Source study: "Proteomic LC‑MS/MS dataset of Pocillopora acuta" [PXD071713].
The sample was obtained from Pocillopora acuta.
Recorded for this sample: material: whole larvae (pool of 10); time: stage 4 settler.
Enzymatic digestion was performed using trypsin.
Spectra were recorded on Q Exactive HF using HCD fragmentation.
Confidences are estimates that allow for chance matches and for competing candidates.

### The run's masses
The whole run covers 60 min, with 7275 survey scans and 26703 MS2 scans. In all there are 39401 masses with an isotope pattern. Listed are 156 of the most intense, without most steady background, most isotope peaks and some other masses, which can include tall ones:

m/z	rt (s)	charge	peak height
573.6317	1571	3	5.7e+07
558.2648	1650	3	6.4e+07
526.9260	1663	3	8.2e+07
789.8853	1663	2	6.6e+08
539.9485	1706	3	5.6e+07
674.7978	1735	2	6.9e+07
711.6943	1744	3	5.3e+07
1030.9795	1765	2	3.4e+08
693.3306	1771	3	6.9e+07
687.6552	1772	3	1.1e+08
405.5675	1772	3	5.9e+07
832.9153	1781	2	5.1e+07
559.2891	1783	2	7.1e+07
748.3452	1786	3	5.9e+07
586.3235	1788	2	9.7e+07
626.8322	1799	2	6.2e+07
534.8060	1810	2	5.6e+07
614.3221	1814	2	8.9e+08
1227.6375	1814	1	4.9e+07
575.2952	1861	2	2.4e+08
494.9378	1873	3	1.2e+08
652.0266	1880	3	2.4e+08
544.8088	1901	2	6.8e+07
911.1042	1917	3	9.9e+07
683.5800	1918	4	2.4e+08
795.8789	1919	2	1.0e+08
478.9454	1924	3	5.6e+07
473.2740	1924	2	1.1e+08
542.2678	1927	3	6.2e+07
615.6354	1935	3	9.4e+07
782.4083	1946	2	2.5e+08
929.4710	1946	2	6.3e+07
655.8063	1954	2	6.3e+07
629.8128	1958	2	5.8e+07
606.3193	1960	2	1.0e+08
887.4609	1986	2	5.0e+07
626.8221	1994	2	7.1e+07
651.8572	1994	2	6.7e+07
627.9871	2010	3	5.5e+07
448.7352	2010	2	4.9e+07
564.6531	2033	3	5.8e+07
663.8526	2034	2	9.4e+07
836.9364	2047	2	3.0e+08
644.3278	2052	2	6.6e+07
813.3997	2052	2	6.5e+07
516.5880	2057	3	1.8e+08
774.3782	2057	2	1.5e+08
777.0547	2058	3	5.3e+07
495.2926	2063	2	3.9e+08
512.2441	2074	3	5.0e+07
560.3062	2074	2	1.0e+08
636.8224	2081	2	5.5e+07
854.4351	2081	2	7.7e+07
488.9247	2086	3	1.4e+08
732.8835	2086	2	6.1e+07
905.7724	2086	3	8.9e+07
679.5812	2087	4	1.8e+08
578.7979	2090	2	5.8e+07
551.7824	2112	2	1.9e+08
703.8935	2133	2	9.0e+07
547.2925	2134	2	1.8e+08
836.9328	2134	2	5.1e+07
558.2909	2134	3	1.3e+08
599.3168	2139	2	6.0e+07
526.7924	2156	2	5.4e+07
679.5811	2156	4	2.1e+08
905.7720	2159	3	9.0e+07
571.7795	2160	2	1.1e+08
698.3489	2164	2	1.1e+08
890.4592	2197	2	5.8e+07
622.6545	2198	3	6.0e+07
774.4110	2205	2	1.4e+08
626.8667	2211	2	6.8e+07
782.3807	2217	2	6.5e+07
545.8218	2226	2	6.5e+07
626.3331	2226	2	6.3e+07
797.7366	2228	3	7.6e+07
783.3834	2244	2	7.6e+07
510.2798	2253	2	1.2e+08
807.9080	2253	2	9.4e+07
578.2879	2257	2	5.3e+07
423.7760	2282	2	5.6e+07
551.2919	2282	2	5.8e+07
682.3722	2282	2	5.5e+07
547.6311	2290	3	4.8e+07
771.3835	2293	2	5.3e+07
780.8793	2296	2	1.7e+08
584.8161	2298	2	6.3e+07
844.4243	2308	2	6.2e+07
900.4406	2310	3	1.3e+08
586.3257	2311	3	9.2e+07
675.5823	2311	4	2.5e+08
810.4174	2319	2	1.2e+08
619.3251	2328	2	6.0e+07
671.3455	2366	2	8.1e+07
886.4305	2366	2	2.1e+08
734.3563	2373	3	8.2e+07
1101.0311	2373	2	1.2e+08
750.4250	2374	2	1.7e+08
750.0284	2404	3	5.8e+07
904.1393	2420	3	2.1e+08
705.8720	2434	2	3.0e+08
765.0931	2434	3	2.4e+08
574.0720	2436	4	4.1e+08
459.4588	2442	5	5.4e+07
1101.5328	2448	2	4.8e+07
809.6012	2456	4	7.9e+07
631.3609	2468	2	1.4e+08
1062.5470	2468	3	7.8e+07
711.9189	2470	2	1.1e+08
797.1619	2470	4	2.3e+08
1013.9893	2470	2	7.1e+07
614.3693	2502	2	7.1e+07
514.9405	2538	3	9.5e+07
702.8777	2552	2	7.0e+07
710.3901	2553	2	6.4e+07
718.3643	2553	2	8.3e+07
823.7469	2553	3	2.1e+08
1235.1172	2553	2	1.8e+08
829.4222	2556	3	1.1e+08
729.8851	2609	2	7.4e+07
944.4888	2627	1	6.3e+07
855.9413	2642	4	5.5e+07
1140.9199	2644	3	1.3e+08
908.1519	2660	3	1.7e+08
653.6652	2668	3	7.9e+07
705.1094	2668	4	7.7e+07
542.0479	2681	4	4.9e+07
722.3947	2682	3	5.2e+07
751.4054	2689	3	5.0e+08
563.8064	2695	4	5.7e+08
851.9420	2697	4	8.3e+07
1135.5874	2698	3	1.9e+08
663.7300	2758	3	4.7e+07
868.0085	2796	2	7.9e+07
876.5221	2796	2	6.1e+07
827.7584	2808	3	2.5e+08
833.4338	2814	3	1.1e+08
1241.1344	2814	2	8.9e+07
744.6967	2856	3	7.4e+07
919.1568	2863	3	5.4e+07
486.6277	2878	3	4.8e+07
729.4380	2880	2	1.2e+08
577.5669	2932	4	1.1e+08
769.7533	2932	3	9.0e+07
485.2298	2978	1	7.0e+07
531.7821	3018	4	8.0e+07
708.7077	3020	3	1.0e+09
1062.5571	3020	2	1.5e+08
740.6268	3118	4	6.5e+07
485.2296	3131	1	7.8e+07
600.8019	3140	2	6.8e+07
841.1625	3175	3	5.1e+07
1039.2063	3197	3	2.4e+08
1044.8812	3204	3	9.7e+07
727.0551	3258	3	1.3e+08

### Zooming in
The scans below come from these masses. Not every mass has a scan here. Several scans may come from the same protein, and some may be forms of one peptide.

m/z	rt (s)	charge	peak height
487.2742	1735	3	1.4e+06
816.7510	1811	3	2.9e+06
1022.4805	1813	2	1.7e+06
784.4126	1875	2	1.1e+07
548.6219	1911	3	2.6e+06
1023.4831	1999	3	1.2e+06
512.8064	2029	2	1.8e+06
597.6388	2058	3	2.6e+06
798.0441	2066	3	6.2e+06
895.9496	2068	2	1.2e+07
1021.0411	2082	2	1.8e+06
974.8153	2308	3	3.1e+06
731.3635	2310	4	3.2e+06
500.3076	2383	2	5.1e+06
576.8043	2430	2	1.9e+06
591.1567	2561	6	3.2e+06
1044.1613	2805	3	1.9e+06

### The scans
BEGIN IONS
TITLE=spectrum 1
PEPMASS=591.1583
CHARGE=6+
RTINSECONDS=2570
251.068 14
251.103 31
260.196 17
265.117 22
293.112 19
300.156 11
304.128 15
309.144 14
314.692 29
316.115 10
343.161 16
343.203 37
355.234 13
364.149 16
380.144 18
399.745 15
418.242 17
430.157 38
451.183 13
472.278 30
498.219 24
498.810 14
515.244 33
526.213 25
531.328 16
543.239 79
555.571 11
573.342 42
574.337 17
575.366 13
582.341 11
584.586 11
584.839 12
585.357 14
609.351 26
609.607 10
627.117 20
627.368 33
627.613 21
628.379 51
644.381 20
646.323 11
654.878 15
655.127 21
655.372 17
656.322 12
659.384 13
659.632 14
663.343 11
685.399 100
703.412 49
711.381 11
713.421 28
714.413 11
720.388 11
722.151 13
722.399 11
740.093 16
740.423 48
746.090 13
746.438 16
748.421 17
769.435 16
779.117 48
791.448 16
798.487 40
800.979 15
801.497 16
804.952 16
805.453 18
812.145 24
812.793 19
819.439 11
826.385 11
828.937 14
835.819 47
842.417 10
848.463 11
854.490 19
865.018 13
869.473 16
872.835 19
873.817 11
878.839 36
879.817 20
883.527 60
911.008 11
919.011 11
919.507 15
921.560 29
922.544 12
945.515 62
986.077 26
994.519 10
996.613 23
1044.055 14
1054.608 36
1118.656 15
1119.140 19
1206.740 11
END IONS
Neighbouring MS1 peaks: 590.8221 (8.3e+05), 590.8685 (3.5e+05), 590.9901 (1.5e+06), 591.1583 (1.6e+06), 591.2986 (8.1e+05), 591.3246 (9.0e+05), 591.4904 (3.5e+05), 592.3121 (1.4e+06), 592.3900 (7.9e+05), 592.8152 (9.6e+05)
Candidate sequences:
  AEDNILSYEAVVQHELQHTRPVIVLGPLKDR isolated at M+2: 0.98
Explained peaks:
418.242,y3
531.328,y4
628.379,y5
314.692,y5++
685.399,y6
343.203,y6++
798.487,y7
399.745,y7++
1206.740,y11
800.979,y14++
865.018,y15++
921.560,y16++
986.077,y17++
1054.608,y18++
703.412,y18+++
1118.656,y19++
746.090,y19+++
779.117,y20+++
812.145,y21+++
835.819,y22+++
878.839,y23+++
316.115,b3
430.157,b4
543.239,b5
656.322,b6
526.213,b5-NH3
515.244,a5
300.156,EAV internal
343.161,DNI internal
364.149,YEA internal
380.144,SYE internal
451.183,SYEA internal

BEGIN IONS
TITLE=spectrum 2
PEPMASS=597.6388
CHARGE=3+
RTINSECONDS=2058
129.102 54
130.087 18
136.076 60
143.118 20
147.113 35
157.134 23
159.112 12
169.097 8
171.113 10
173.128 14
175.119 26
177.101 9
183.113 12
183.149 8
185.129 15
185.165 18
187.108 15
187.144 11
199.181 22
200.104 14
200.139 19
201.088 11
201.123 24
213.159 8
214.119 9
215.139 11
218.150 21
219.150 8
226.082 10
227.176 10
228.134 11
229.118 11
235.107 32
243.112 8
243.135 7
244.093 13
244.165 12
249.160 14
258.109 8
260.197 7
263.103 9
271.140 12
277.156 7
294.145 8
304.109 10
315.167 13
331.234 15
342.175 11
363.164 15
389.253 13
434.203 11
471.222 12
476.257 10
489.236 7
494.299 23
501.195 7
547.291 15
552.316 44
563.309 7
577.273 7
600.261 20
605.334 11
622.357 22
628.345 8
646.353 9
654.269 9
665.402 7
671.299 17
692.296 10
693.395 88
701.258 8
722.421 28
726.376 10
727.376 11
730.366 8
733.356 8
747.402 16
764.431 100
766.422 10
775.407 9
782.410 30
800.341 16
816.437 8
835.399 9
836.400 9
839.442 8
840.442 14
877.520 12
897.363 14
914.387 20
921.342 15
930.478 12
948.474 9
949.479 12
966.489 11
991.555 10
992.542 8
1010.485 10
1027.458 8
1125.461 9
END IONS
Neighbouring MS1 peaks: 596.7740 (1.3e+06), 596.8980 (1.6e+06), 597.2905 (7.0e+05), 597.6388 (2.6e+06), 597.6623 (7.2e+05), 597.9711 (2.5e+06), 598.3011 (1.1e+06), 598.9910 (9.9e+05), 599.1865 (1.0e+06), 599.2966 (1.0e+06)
Candidate sequences:
  VNQEEAENLAAQYLAK: 0.90
Explained peaks:
147.113,y1
218.150,y2
331.234,y3
494.299,y4
622.357,y5
693.395,y6
764.431,y7
877.520,y8
991.555,y9
214.119,b2
342.175,b3
471.222,b4
600.261,b5
671.299,b6
800.341,b7
914.387,b8
1027.458,b9
129.102,y1-H2O
130.087,y1-NH3
200.139,y2-H2O
201.123,y2-NH3
605.334,y5-NH3
747.402,y7-NH3
654.269,b6-NH3
897.363,b8-NH3
271.140,AAQ internal
363.164,AQY internal
434.203,AAQY internal
501.195,NQEE internal
136.076,imm. Y

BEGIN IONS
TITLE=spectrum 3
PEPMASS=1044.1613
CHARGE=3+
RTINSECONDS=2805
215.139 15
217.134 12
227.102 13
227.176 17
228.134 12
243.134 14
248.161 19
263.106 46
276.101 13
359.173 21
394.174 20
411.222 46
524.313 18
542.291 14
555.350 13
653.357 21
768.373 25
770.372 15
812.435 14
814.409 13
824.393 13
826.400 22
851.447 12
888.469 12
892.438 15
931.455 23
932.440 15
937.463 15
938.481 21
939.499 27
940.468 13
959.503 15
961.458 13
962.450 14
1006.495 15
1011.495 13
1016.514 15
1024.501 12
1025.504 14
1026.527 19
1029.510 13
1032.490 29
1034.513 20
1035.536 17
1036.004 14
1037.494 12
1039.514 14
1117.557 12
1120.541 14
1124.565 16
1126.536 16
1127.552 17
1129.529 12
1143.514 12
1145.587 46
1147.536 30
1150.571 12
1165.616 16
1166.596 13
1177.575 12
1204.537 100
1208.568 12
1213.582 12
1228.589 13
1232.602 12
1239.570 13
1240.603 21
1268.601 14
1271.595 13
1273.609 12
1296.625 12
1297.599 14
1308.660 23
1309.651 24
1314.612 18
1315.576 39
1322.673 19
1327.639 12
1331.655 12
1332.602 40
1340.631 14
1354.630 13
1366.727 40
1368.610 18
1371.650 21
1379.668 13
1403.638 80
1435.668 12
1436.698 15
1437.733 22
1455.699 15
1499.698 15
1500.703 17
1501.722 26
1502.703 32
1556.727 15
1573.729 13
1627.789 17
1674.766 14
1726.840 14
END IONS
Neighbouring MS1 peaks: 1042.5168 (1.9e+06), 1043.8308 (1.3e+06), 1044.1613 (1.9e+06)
Candidate sequences:
  ALKLEQEFGEYFTAVAQGDTYDEIYTK isolated at M+1: 0.90
Explained peaks:
248.161,y2
411.222,y3
524.313,y4
653.357,y5
768.373,y6
931.455,y7
1032.490,y8
1147.536,y9
1204.537,y10
1332.602,y11
1403.638,y12
1502.703,y13
1573.729,y14
1674.766,y15
555.350,b5
959.503,b8
1145.587,b10
1308.660,b11
1455.699,b12
1627.789,b14
814.409,b14++
1726.840,b15
1315.576,y11-NH3
1556.727,y14-NH3
1127.552,b10-H2O
1437.733,b12-H2O
770.372,b13-NH3++

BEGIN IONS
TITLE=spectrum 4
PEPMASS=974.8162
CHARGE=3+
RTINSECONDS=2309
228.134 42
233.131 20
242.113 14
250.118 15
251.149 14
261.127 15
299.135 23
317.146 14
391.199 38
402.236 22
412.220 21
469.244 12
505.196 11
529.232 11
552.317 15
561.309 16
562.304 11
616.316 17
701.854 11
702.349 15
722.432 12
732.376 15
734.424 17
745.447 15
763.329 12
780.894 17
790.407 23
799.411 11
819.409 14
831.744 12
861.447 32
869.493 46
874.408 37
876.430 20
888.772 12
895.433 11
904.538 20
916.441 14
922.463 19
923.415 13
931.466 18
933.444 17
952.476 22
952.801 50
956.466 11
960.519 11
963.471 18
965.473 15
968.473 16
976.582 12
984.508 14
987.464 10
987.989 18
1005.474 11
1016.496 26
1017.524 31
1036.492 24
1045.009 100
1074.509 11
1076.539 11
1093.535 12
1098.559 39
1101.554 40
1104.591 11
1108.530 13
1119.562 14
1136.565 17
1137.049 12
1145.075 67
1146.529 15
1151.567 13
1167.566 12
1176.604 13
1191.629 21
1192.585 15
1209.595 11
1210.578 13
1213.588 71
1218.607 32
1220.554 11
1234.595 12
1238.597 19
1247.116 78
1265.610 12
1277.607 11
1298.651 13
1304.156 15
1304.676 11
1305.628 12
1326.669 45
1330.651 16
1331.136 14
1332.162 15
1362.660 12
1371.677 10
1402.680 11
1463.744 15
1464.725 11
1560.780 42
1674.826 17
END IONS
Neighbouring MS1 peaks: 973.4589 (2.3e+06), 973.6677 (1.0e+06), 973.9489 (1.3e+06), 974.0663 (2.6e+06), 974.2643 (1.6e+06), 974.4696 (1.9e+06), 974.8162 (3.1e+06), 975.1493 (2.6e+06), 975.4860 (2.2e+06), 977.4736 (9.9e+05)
Candidate sequences:
  GTTGLGFSIGGGKDNPHIDNDFGIYITR: 0.99
Explained peaks:
552.317,y4
722.432,y6
869.493,y7
984.508,y8
1098.559,y9
1213.588,y10
1326.669,y11
1463.744,y12
732.376,y12++
1560.780,y13
780.894,y13++
1674.826,y14
895.433,y15++
987.989,y17++
1016.496,y18++
1045.009,y19++
1101.554,y20++
1145.075,y21++
1218.607,y22++
1247.116,y23++
1332.162,y25++
317.146,b4
1362.660,b15
1036.492,y19-NH3++
1136.565,y21-NH3++
1209.595,y22-H2O++
1238.597,y23-NH3++
242.113,b3-H2O
299.135,b4-H2O
412.220,b5-H2O
469.244,b6-H2O
616.316,b7-H2O
228.134,GLG internal
251.149,HI internal

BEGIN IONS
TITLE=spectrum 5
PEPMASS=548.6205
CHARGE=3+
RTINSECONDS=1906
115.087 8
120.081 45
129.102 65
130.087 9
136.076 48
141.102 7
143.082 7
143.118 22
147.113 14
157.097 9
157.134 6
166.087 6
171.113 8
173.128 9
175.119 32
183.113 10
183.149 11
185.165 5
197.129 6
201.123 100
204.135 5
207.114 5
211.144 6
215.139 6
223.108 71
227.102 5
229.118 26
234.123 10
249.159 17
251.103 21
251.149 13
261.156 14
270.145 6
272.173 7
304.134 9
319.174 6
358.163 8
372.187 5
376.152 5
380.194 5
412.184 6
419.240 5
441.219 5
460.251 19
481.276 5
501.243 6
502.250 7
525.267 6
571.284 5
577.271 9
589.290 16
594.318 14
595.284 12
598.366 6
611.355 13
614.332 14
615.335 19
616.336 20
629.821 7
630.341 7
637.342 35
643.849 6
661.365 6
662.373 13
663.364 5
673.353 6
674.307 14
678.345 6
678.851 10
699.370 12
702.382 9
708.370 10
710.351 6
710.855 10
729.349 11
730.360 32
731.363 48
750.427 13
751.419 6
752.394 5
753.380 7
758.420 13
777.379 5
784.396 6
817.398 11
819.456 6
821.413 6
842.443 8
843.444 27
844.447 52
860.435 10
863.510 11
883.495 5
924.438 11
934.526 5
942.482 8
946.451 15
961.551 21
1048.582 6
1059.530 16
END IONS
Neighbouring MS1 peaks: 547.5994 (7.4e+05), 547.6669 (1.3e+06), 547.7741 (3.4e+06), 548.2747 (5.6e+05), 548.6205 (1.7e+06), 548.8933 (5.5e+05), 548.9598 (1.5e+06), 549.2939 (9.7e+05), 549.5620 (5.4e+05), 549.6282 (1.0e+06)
Candidate sequences:
  DLEVKLEDLEAQGGK: 0.99
Explained peaks:
147.113,y1
204.135,y2
261.156,y3
460.251,y5
589.290,y6
702.382,y7
817.398,y8
946.451,y9
1059.530,y10
594.318,y11++
643.849,y12++
708.370,y13++
229.118,b2
358.163,b3
942.482,b8
129.102,y1-H2O
130.087,y1-NH3
372.187,y4-NH3
571.284,y6-H2O
699.370,y13-H2O++
201.123,a2

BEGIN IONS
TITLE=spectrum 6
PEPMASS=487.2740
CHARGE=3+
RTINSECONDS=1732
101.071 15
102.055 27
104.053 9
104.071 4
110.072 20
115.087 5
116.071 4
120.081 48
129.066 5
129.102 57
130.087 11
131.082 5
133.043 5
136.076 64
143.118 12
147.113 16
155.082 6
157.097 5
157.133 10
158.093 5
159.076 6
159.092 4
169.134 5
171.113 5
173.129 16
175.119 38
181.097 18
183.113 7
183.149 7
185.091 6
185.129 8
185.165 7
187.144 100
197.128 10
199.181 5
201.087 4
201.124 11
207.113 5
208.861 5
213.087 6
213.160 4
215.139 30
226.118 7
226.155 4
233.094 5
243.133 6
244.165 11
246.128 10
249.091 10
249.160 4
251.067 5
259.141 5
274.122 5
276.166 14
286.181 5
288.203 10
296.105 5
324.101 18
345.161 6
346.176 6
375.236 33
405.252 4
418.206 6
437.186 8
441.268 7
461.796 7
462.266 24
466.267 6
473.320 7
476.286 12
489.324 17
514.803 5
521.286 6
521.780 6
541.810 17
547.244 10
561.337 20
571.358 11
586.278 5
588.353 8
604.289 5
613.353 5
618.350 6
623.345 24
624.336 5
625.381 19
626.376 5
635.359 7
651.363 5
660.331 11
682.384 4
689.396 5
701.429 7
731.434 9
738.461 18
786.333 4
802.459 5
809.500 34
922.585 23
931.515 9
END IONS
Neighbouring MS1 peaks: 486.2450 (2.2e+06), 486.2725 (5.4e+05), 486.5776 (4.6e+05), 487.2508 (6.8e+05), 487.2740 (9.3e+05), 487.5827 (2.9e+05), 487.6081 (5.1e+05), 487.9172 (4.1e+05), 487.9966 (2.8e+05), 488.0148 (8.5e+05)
Candidate sequences:
  TLYC(cam)LALGRPAPK: 0.99
Explained peaks:
147.113,y1
244.165,y2
625.381,y6
738.461,y7
809.500,y8
405.252,y8++
922.585,y9
461.796,y9++
541.810,y10++
623.345,y11++
215.139,b2
129.102,y1-H2O
130.087,y1-NH3
226.155,y2-H2O
276.166,y5-NH3++
197.128,b2-H2O
187.144,a2
345.161,C(cam)LA internal
437.186,LYC(cam) internal
133.043,imm. C(cam)
136.076,imm. Y

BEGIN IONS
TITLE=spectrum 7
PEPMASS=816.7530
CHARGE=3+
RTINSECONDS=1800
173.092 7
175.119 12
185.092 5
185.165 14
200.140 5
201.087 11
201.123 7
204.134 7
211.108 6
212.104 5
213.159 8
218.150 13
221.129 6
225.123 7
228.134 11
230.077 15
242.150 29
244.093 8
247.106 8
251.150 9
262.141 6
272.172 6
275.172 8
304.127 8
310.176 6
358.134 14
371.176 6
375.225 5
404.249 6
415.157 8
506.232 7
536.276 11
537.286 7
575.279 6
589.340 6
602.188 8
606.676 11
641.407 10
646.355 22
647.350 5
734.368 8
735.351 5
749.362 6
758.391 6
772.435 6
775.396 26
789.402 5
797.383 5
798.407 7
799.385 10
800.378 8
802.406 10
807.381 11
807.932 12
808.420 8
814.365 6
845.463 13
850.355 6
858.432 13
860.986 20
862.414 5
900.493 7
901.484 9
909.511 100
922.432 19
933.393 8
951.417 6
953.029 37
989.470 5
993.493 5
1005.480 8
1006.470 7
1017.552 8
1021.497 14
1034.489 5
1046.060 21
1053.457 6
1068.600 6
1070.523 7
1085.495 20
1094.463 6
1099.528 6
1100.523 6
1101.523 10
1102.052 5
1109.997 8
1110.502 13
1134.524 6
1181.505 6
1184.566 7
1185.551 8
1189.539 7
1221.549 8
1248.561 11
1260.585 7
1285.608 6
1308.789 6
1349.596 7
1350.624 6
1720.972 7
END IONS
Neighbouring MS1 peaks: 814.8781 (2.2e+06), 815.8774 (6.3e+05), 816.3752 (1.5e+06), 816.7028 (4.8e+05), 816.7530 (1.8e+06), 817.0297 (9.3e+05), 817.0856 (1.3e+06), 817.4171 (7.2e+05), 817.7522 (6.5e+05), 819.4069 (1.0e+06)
Candidate sequences:
  NDQGESPPSDITEARPIPGIVAGK: 0.90
Explained peaks:
204.134,y2
275.172,y3
641.407,y7
1720.972,y17
860.986,y17++
909.511,y18++
953.029,y19++
1017.552,y20++
1046.060,y21++
230.077,b2
358.134,b3
415.157,b4
228.134,VAG internal

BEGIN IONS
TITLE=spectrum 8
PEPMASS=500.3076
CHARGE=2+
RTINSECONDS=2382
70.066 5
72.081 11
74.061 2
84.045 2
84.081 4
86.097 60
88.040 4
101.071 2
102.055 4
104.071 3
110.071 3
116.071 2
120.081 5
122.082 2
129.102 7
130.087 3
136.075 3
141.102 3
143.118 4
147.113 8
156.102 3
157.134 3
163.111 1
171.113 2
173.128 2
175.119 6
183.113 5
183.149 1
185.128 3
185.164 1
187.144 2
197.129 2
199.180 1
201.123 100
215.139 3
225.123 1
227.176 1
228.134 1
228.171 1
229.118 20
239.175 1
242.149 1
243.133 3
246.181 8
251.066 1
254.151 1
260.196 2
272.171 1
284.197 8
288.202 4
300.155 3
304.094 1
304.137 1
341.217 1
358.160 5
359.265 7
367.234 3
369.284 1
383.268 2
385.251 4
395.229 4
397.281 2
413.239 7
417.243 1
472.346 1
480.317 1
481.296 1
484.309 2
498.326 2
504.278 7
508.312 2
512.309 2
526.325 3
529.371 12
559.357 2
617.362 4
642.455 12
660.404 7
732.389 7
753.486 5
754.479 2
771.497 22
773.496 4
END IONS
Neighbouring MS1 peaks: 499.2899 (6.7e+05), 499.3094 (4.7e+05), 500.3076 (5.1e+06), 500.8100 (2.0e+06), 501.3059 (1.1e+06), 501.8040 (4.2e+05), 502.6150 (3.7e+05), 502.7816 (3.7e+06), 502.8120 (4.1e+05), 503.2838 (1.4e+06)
Candidate sequences: unassigned
Part of the spectrum fits: IAVGIGSGIDISELR [z=3] - y1 175.119, b2 185.128, b3 284.197, y2 288.202, b4 341.217, y3 417.243, y4 504.278, y5 617.362, y6 732.389

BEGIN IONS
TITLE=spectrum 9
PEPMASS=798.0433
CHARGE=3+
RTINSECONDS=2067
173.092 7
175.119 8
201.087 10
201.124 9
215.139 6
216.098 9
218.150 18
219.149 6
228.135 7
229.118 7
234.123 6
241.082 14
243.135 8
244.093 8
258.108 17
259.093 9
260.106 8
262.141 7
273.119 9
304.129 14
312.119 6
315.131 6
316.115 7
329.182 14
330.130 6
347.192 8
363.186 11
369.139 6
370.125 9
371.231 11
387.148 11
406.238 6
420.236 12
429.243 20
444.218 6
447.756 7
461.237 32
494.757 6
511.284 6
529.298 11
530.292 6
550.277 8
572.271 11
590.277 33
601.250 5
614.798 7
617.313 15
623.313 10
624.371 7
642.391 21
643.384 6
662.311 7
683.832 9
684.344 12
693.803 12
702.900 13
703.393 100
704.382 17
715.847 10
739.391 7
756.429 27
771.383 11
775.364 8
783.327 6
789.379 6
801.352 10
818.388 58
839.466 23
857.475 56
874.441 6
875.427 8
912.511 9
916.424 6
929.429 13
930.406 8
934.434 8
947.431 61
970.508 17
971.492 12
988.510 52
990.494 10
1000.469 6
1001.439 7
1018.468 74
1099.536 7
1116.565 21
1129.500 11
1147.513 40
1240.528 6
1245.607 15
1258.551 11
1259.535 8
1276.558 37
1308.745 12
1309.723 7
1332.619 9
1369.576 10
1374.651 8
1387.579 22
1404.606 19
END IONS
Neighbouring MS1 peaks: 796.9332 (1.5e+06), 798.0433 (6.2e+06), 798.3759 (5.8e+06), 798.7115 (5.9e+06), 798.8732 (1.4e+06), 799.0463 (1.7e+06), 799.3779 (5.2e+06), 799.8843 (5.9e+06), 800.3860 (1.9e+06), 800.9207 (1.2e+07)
Candidate sequences:
  KLEGTINTMQEEAEDLENEAK: 0.99
Explained peaks:
218.150,y2
347.192,y3
461.237,y4
590.277,y5
818.388,y7
947.431,y8
1018.468,y9
1147.513,y10
1276.558,y11
1404.606,y12
371.231,b3
529.298,b5
642.391,b6
756.429,b7
857.475,b8
429.243,b8++
988.510,b9
494.757,b9++
1116.565,b10
1245.607,b11
623.313,b11++
1374.651,b12
201.124,y2-NH3
329.182,y3-H2O
572.271,y5-H2O
801.352,y7-NH3
929.429,y8-H2O
930.406,y8-NH3
1000.469,y9-H2O
1001.439,y9-NH3
1129.500,y10-H2O
1258.551,y11-H2O
1259.535,y11-NH3
1387.579,y12-NH3
693.803,y12-H2O++
511.284,b5-H2O
624.371,b6-H2O
739.391,b7-NH3
839.466,b8-H2O
420.236,b8-H2O++
970.508,b9-H2O
971.492,b9-NH3
1099.536,b10-NH3
550.277,b10-NH3++
614.798,b11-NH3++
173.092,EA-CO internal
201.087,EA internal
215.139,TI internal
216.098,NT internal
228.135,IN internal
229.118,DL internal
241.082,EE-H2O internal
243.135,LE internal
244.093,EN internal
258.108,QE internal
259.093,EE internal
260.106,MQ internal
312.119,EEA-H2O internal
315.131,NEA internal
316.115,AED internal
330.130,EEA internal
369.139,QEE-H2O internal
387.148,QEE internal

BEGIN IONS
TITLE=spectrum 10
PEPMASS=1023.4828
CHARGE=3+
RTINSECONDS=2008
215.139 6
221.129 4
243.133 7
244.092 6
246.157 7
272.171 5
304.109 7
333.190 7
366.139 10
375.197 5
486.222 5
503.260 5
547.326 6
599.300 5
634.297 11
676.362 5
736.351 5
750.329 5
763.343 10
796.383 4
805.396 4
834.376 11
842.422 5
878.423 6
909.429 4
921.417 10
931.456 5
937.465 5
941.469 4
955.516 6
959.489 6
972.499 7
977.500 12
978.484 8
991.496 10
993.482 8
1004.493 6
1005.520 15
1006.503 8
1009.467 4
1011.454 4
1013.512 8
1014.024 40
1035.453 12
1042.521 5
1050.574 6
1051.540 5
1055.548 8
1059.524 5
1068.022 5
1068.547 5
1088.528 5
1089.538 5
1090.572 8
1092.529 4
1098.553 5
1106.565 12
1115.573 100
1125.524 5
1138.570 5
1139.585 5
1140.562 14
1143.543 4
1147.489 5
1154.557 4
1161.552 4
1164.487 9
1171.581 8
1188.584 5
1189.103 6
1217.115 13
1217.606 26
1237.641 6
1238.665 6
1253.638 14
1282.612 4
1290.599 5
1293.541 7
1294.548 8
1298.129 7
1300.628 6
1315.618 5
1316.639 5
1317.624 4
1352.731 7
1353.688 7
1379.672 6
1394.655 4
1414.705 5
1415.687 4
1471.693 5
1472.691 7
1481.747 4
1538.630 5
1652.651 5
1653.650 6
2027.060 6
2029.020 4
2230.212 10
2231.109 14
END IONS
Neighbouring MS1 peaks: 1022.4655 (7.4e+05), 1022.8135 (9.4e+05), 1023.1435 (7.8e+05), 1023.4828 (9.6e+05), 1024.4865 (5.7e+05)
Candidate sequences: unassigned

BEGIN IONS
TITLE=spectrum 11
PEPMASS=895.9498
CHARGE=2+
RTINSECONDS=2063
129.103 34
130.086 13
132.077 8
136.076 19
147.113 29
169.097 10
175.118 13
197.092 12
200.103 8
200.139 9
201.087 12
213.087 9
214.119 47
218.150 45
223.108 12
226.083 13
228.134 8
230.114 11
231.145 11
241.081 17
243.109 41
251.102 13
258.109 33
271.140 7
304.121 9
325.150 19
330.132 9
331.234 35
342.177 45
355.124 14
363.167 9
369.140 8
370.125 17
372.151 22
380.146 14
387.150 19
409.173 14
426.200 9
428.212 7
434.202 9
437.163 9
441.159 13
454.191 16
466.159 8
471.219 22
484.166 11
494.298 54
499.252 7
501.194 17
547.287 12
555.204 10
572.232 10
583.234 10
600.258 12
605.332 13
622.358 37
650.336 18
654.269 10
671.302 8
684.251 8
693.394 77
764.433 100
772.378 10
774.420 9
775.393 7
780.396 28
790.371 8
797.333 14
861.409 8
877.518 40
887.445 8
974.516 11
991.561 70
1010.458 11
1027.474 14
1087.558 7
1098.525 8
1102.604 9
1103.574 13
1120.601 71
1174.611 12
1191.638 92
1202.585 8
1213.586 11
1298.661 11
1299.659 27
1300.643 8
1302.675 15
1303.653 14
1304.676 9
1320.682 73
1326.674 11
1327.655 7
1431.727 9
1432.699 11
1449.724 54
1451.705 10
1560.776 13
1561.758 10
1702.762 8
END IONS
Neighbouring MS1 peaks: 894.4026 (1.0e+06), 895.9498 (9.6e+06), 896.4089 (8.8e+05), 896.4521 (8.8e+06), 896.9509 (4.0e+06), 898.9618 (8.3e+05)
Same neutral mass as scan 2, in a different charge state and at about the same time. Recurring here: that scan's y2, y3, y4, y5, y6, y7, y8 and y9.
Candidate sequences:
  VNQEEAENLAAQYLAK: 0.99
Explained peaks:
147.113,y1
218.150,y2
331.234,y3
494.298,y4
622.358,y5
693.394,y6
764.433,y7
877.518,y8
991.561,y9
1120.601,y10
1191.638,y11
1320.682,y12
1449.724,y13
214.119,b2
342.177,b3
471.219,b4
600.258,b5
671.302,b6
1027.474,b9
129.103,y1-H2O
130.086,y1-NH3
200.139,y2-H2O
605.332,y5-NH3
1103.574,y10-NH3
1174.611,y11-NH3
1302.675,y12-H2O
1303.653,y12-NH3
1432.699,y13-NH3
780.396,y14-H2O++
197.092,b2-NH3
325.150,b3-NH3
454.191,b4-NH3
583.234,b5-NH3
654.269,b6-NH3
887.445,parent-NH3++
200.103,AQ internal
201.087,EA internal
228.134,NL internal
230.114,QE-CO internal
243.109,NQ internal
258.109,QE internal
271.140,AAQ internal
330.132,EEA internal
363.167,AQY internal
369.140,QEE-H2O internal
372.151,NQE internal
387.150,QEE internal
428.212,AENL internal
434.202,AAQY internal
501.194,NQEE internal
136.076,imm. Y

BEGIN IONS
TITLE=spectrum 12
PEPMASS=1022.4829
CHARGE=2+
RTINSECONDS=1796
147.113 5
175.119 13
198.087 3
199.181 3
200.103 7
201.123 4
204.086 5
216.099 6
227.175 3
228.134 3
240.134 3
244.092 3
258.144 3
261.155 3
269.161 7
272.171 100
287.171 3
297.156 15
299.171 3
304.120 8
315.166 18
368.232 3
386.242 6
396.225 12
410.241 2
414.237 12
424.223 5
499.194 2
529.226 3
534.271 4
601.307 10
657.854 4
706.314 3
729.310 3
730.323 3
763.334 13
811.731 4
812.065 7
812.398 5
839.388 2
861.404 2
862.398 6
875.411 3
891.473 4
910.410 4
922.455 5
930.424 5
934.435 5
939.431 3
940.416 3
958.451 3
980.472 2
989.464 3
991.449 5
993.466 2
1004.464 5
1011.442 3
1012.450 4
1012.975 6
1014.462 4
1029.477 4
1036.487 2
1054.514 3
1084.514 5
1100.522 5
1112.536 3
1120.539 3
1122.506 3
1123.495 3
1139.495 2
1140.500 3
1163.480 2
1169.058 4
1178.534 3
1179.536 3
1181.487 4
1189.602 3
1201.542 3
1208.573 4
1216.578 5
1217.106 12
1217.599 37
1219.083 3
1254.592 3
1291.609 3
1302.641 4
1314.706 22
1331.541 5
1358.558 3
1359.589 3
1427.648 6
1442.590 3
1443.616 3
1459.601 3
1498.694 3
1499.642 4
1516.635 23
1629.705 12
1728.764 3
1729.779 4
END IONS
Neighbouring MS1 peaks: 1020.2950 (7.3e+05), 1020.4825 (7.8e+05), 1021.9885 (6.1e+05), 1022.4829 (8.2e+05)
Candidate sequences: unidentified

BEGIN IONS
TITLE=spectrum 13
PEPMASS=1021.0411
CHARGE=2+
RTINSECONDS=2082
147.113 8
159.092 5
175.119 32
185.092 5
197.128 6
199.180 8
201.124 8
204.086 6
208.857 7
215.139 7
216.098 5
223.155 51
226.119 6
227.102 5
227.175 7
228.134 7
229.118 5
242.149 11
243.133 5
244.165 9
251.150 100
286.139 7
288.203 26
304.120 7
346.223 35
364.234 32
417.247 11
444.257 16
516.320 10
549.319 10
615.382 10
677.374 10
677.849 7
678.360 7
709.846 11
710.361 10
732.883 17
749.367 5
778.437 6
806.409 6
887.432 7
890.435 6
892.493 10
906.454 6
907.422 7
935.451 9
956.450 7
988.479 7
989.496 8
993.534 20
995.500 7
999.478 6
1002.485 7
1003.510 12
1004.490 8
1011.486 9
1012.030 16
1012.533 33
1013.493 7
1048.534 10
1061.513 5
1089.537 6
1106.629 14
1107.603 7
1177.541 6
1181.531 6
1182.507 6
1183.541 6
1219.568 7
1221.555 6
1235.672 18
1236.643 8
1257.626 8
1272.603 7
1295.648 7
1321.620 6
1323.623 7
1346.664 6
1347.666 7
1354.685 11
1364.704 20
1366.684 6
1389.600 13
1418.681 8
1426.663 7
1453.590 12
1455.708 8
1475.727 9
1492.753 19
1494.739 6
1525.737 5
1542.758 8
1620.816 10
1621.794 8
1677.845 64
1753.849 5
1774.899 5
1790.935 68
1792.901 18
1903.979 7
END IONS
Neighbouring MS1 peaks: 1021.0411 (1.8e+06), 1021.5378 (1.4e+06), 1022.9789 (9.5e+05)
Candidate sequences:
  HLIGQQEELTNYVVEIR: 0.99
Explained peaks:
175.119,y1
288.203,y2
417.247,y3
516.320,y4
615.382,y5
778.437,y6
892.493,y7
993.534,y8
1106.629,y9
1235.672,y10
1364.704,y11
1492.753,y12
1620.816,y13
1677.845,y14
1790.935,y15
1903.979,y16
251.150,b2
364.234,b3
549.319,b5
677.374,b6
806.409,b7
935.451,b8
1048.534,b9
1525.737,b13
1753.849,b15
1347.666,y11-NH3
1475.727,y12-NH3
346.223,b3-H2O
223.155,a2
1012.030,parent-H2O++
1012.533,parent-NH3++
197.128,LT-H2O internal
199.180,LI-CO internal
201.124,VE-CO internal
215.139,LT internal
216.098,TN internal
227.175,LI internal
229.118,VE internal
243.133,EL internal

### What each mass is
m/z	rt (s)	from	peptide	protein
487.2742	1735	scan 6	TLYC(cam)LALGRPAPK	Neuroglian (A0AAU9WD57)
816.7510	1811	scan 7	NDQGESPPSDITEARPIPGIVAGK	Neuroglian (A0AAU9WD57)
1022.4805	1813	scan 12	unassigned	-
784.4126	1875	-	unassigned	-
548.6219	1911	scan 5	DLEVKLEDLEAQGGK	Myosin motor domain-containing protein (A0A3M6UH47)
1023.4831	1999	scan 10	unassigned	-
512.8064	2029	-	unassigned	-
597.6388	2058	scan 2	VNQEEAENLAAQYLAK	Myosin motor domain-containing protein (A0A3M6UH47)
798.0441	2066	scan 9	KLEGTINTMQEEAEDLENEAK	Myosin motor domain-containing protein (A0A3M6UH47)
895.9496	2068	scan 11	VNQEEAENLAAQYLAK	Myosin motor domain-containing protein (A0A3M6UH47)
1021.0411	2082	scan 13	HLIGQQEELTNYVVEIR	Neuroglian (A0AAU9WD57)
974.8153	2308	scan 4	GTTGLGFSIGGGKDNPHIDNDFGIYITR	Disks large homolog 1 (A0A3M6TL78)
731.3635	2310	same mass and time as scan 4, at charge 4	GTTGLGFSIGGGKDNPHIDNDFGIYITR	Disks large homolog 1 (A0A3M6TL78)
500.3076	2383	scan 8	unassigned	-
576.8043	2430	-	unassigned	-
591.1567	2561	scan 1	AEDNILSYEAVVQHELQHTRPVIVLGPLKDR isolated at M+2	Disks large homolog 1 (A0A3M6TL78)
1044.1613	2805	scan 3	ALKLEQEFGEYFTAVAQGDTYDEIYTK isolated at M+1	Disks large homolog 1 (A0A3M6TL78)

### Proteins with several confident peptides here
- Scans 1, 3 and 4: 3 peptides of Disks large homolog 1 (pdam_00001336, A0A3M6TL78, Pocillopora damicornis). These scans cover residues 160-187, 674-704 and 835-861 of its 882 residues.
- Scans 2, 5, 9 and 11: 3 peptides of Myosin motor domain-containing protein (pdam_00004233, A0A3M6UH47, Pocillopora damicornis). These scans cover residues 1715-1735, 1778-1792 and 1866-1881 of its 1980 residues.
- Scans 6, 7 and 13: 3 peptides of Neuroglian (PMEA_00004701, A0AAU9WD57, Pocillopora meandrina). These scans cover residues 68-80, 809-825 and 926-949 of its 1081 residues.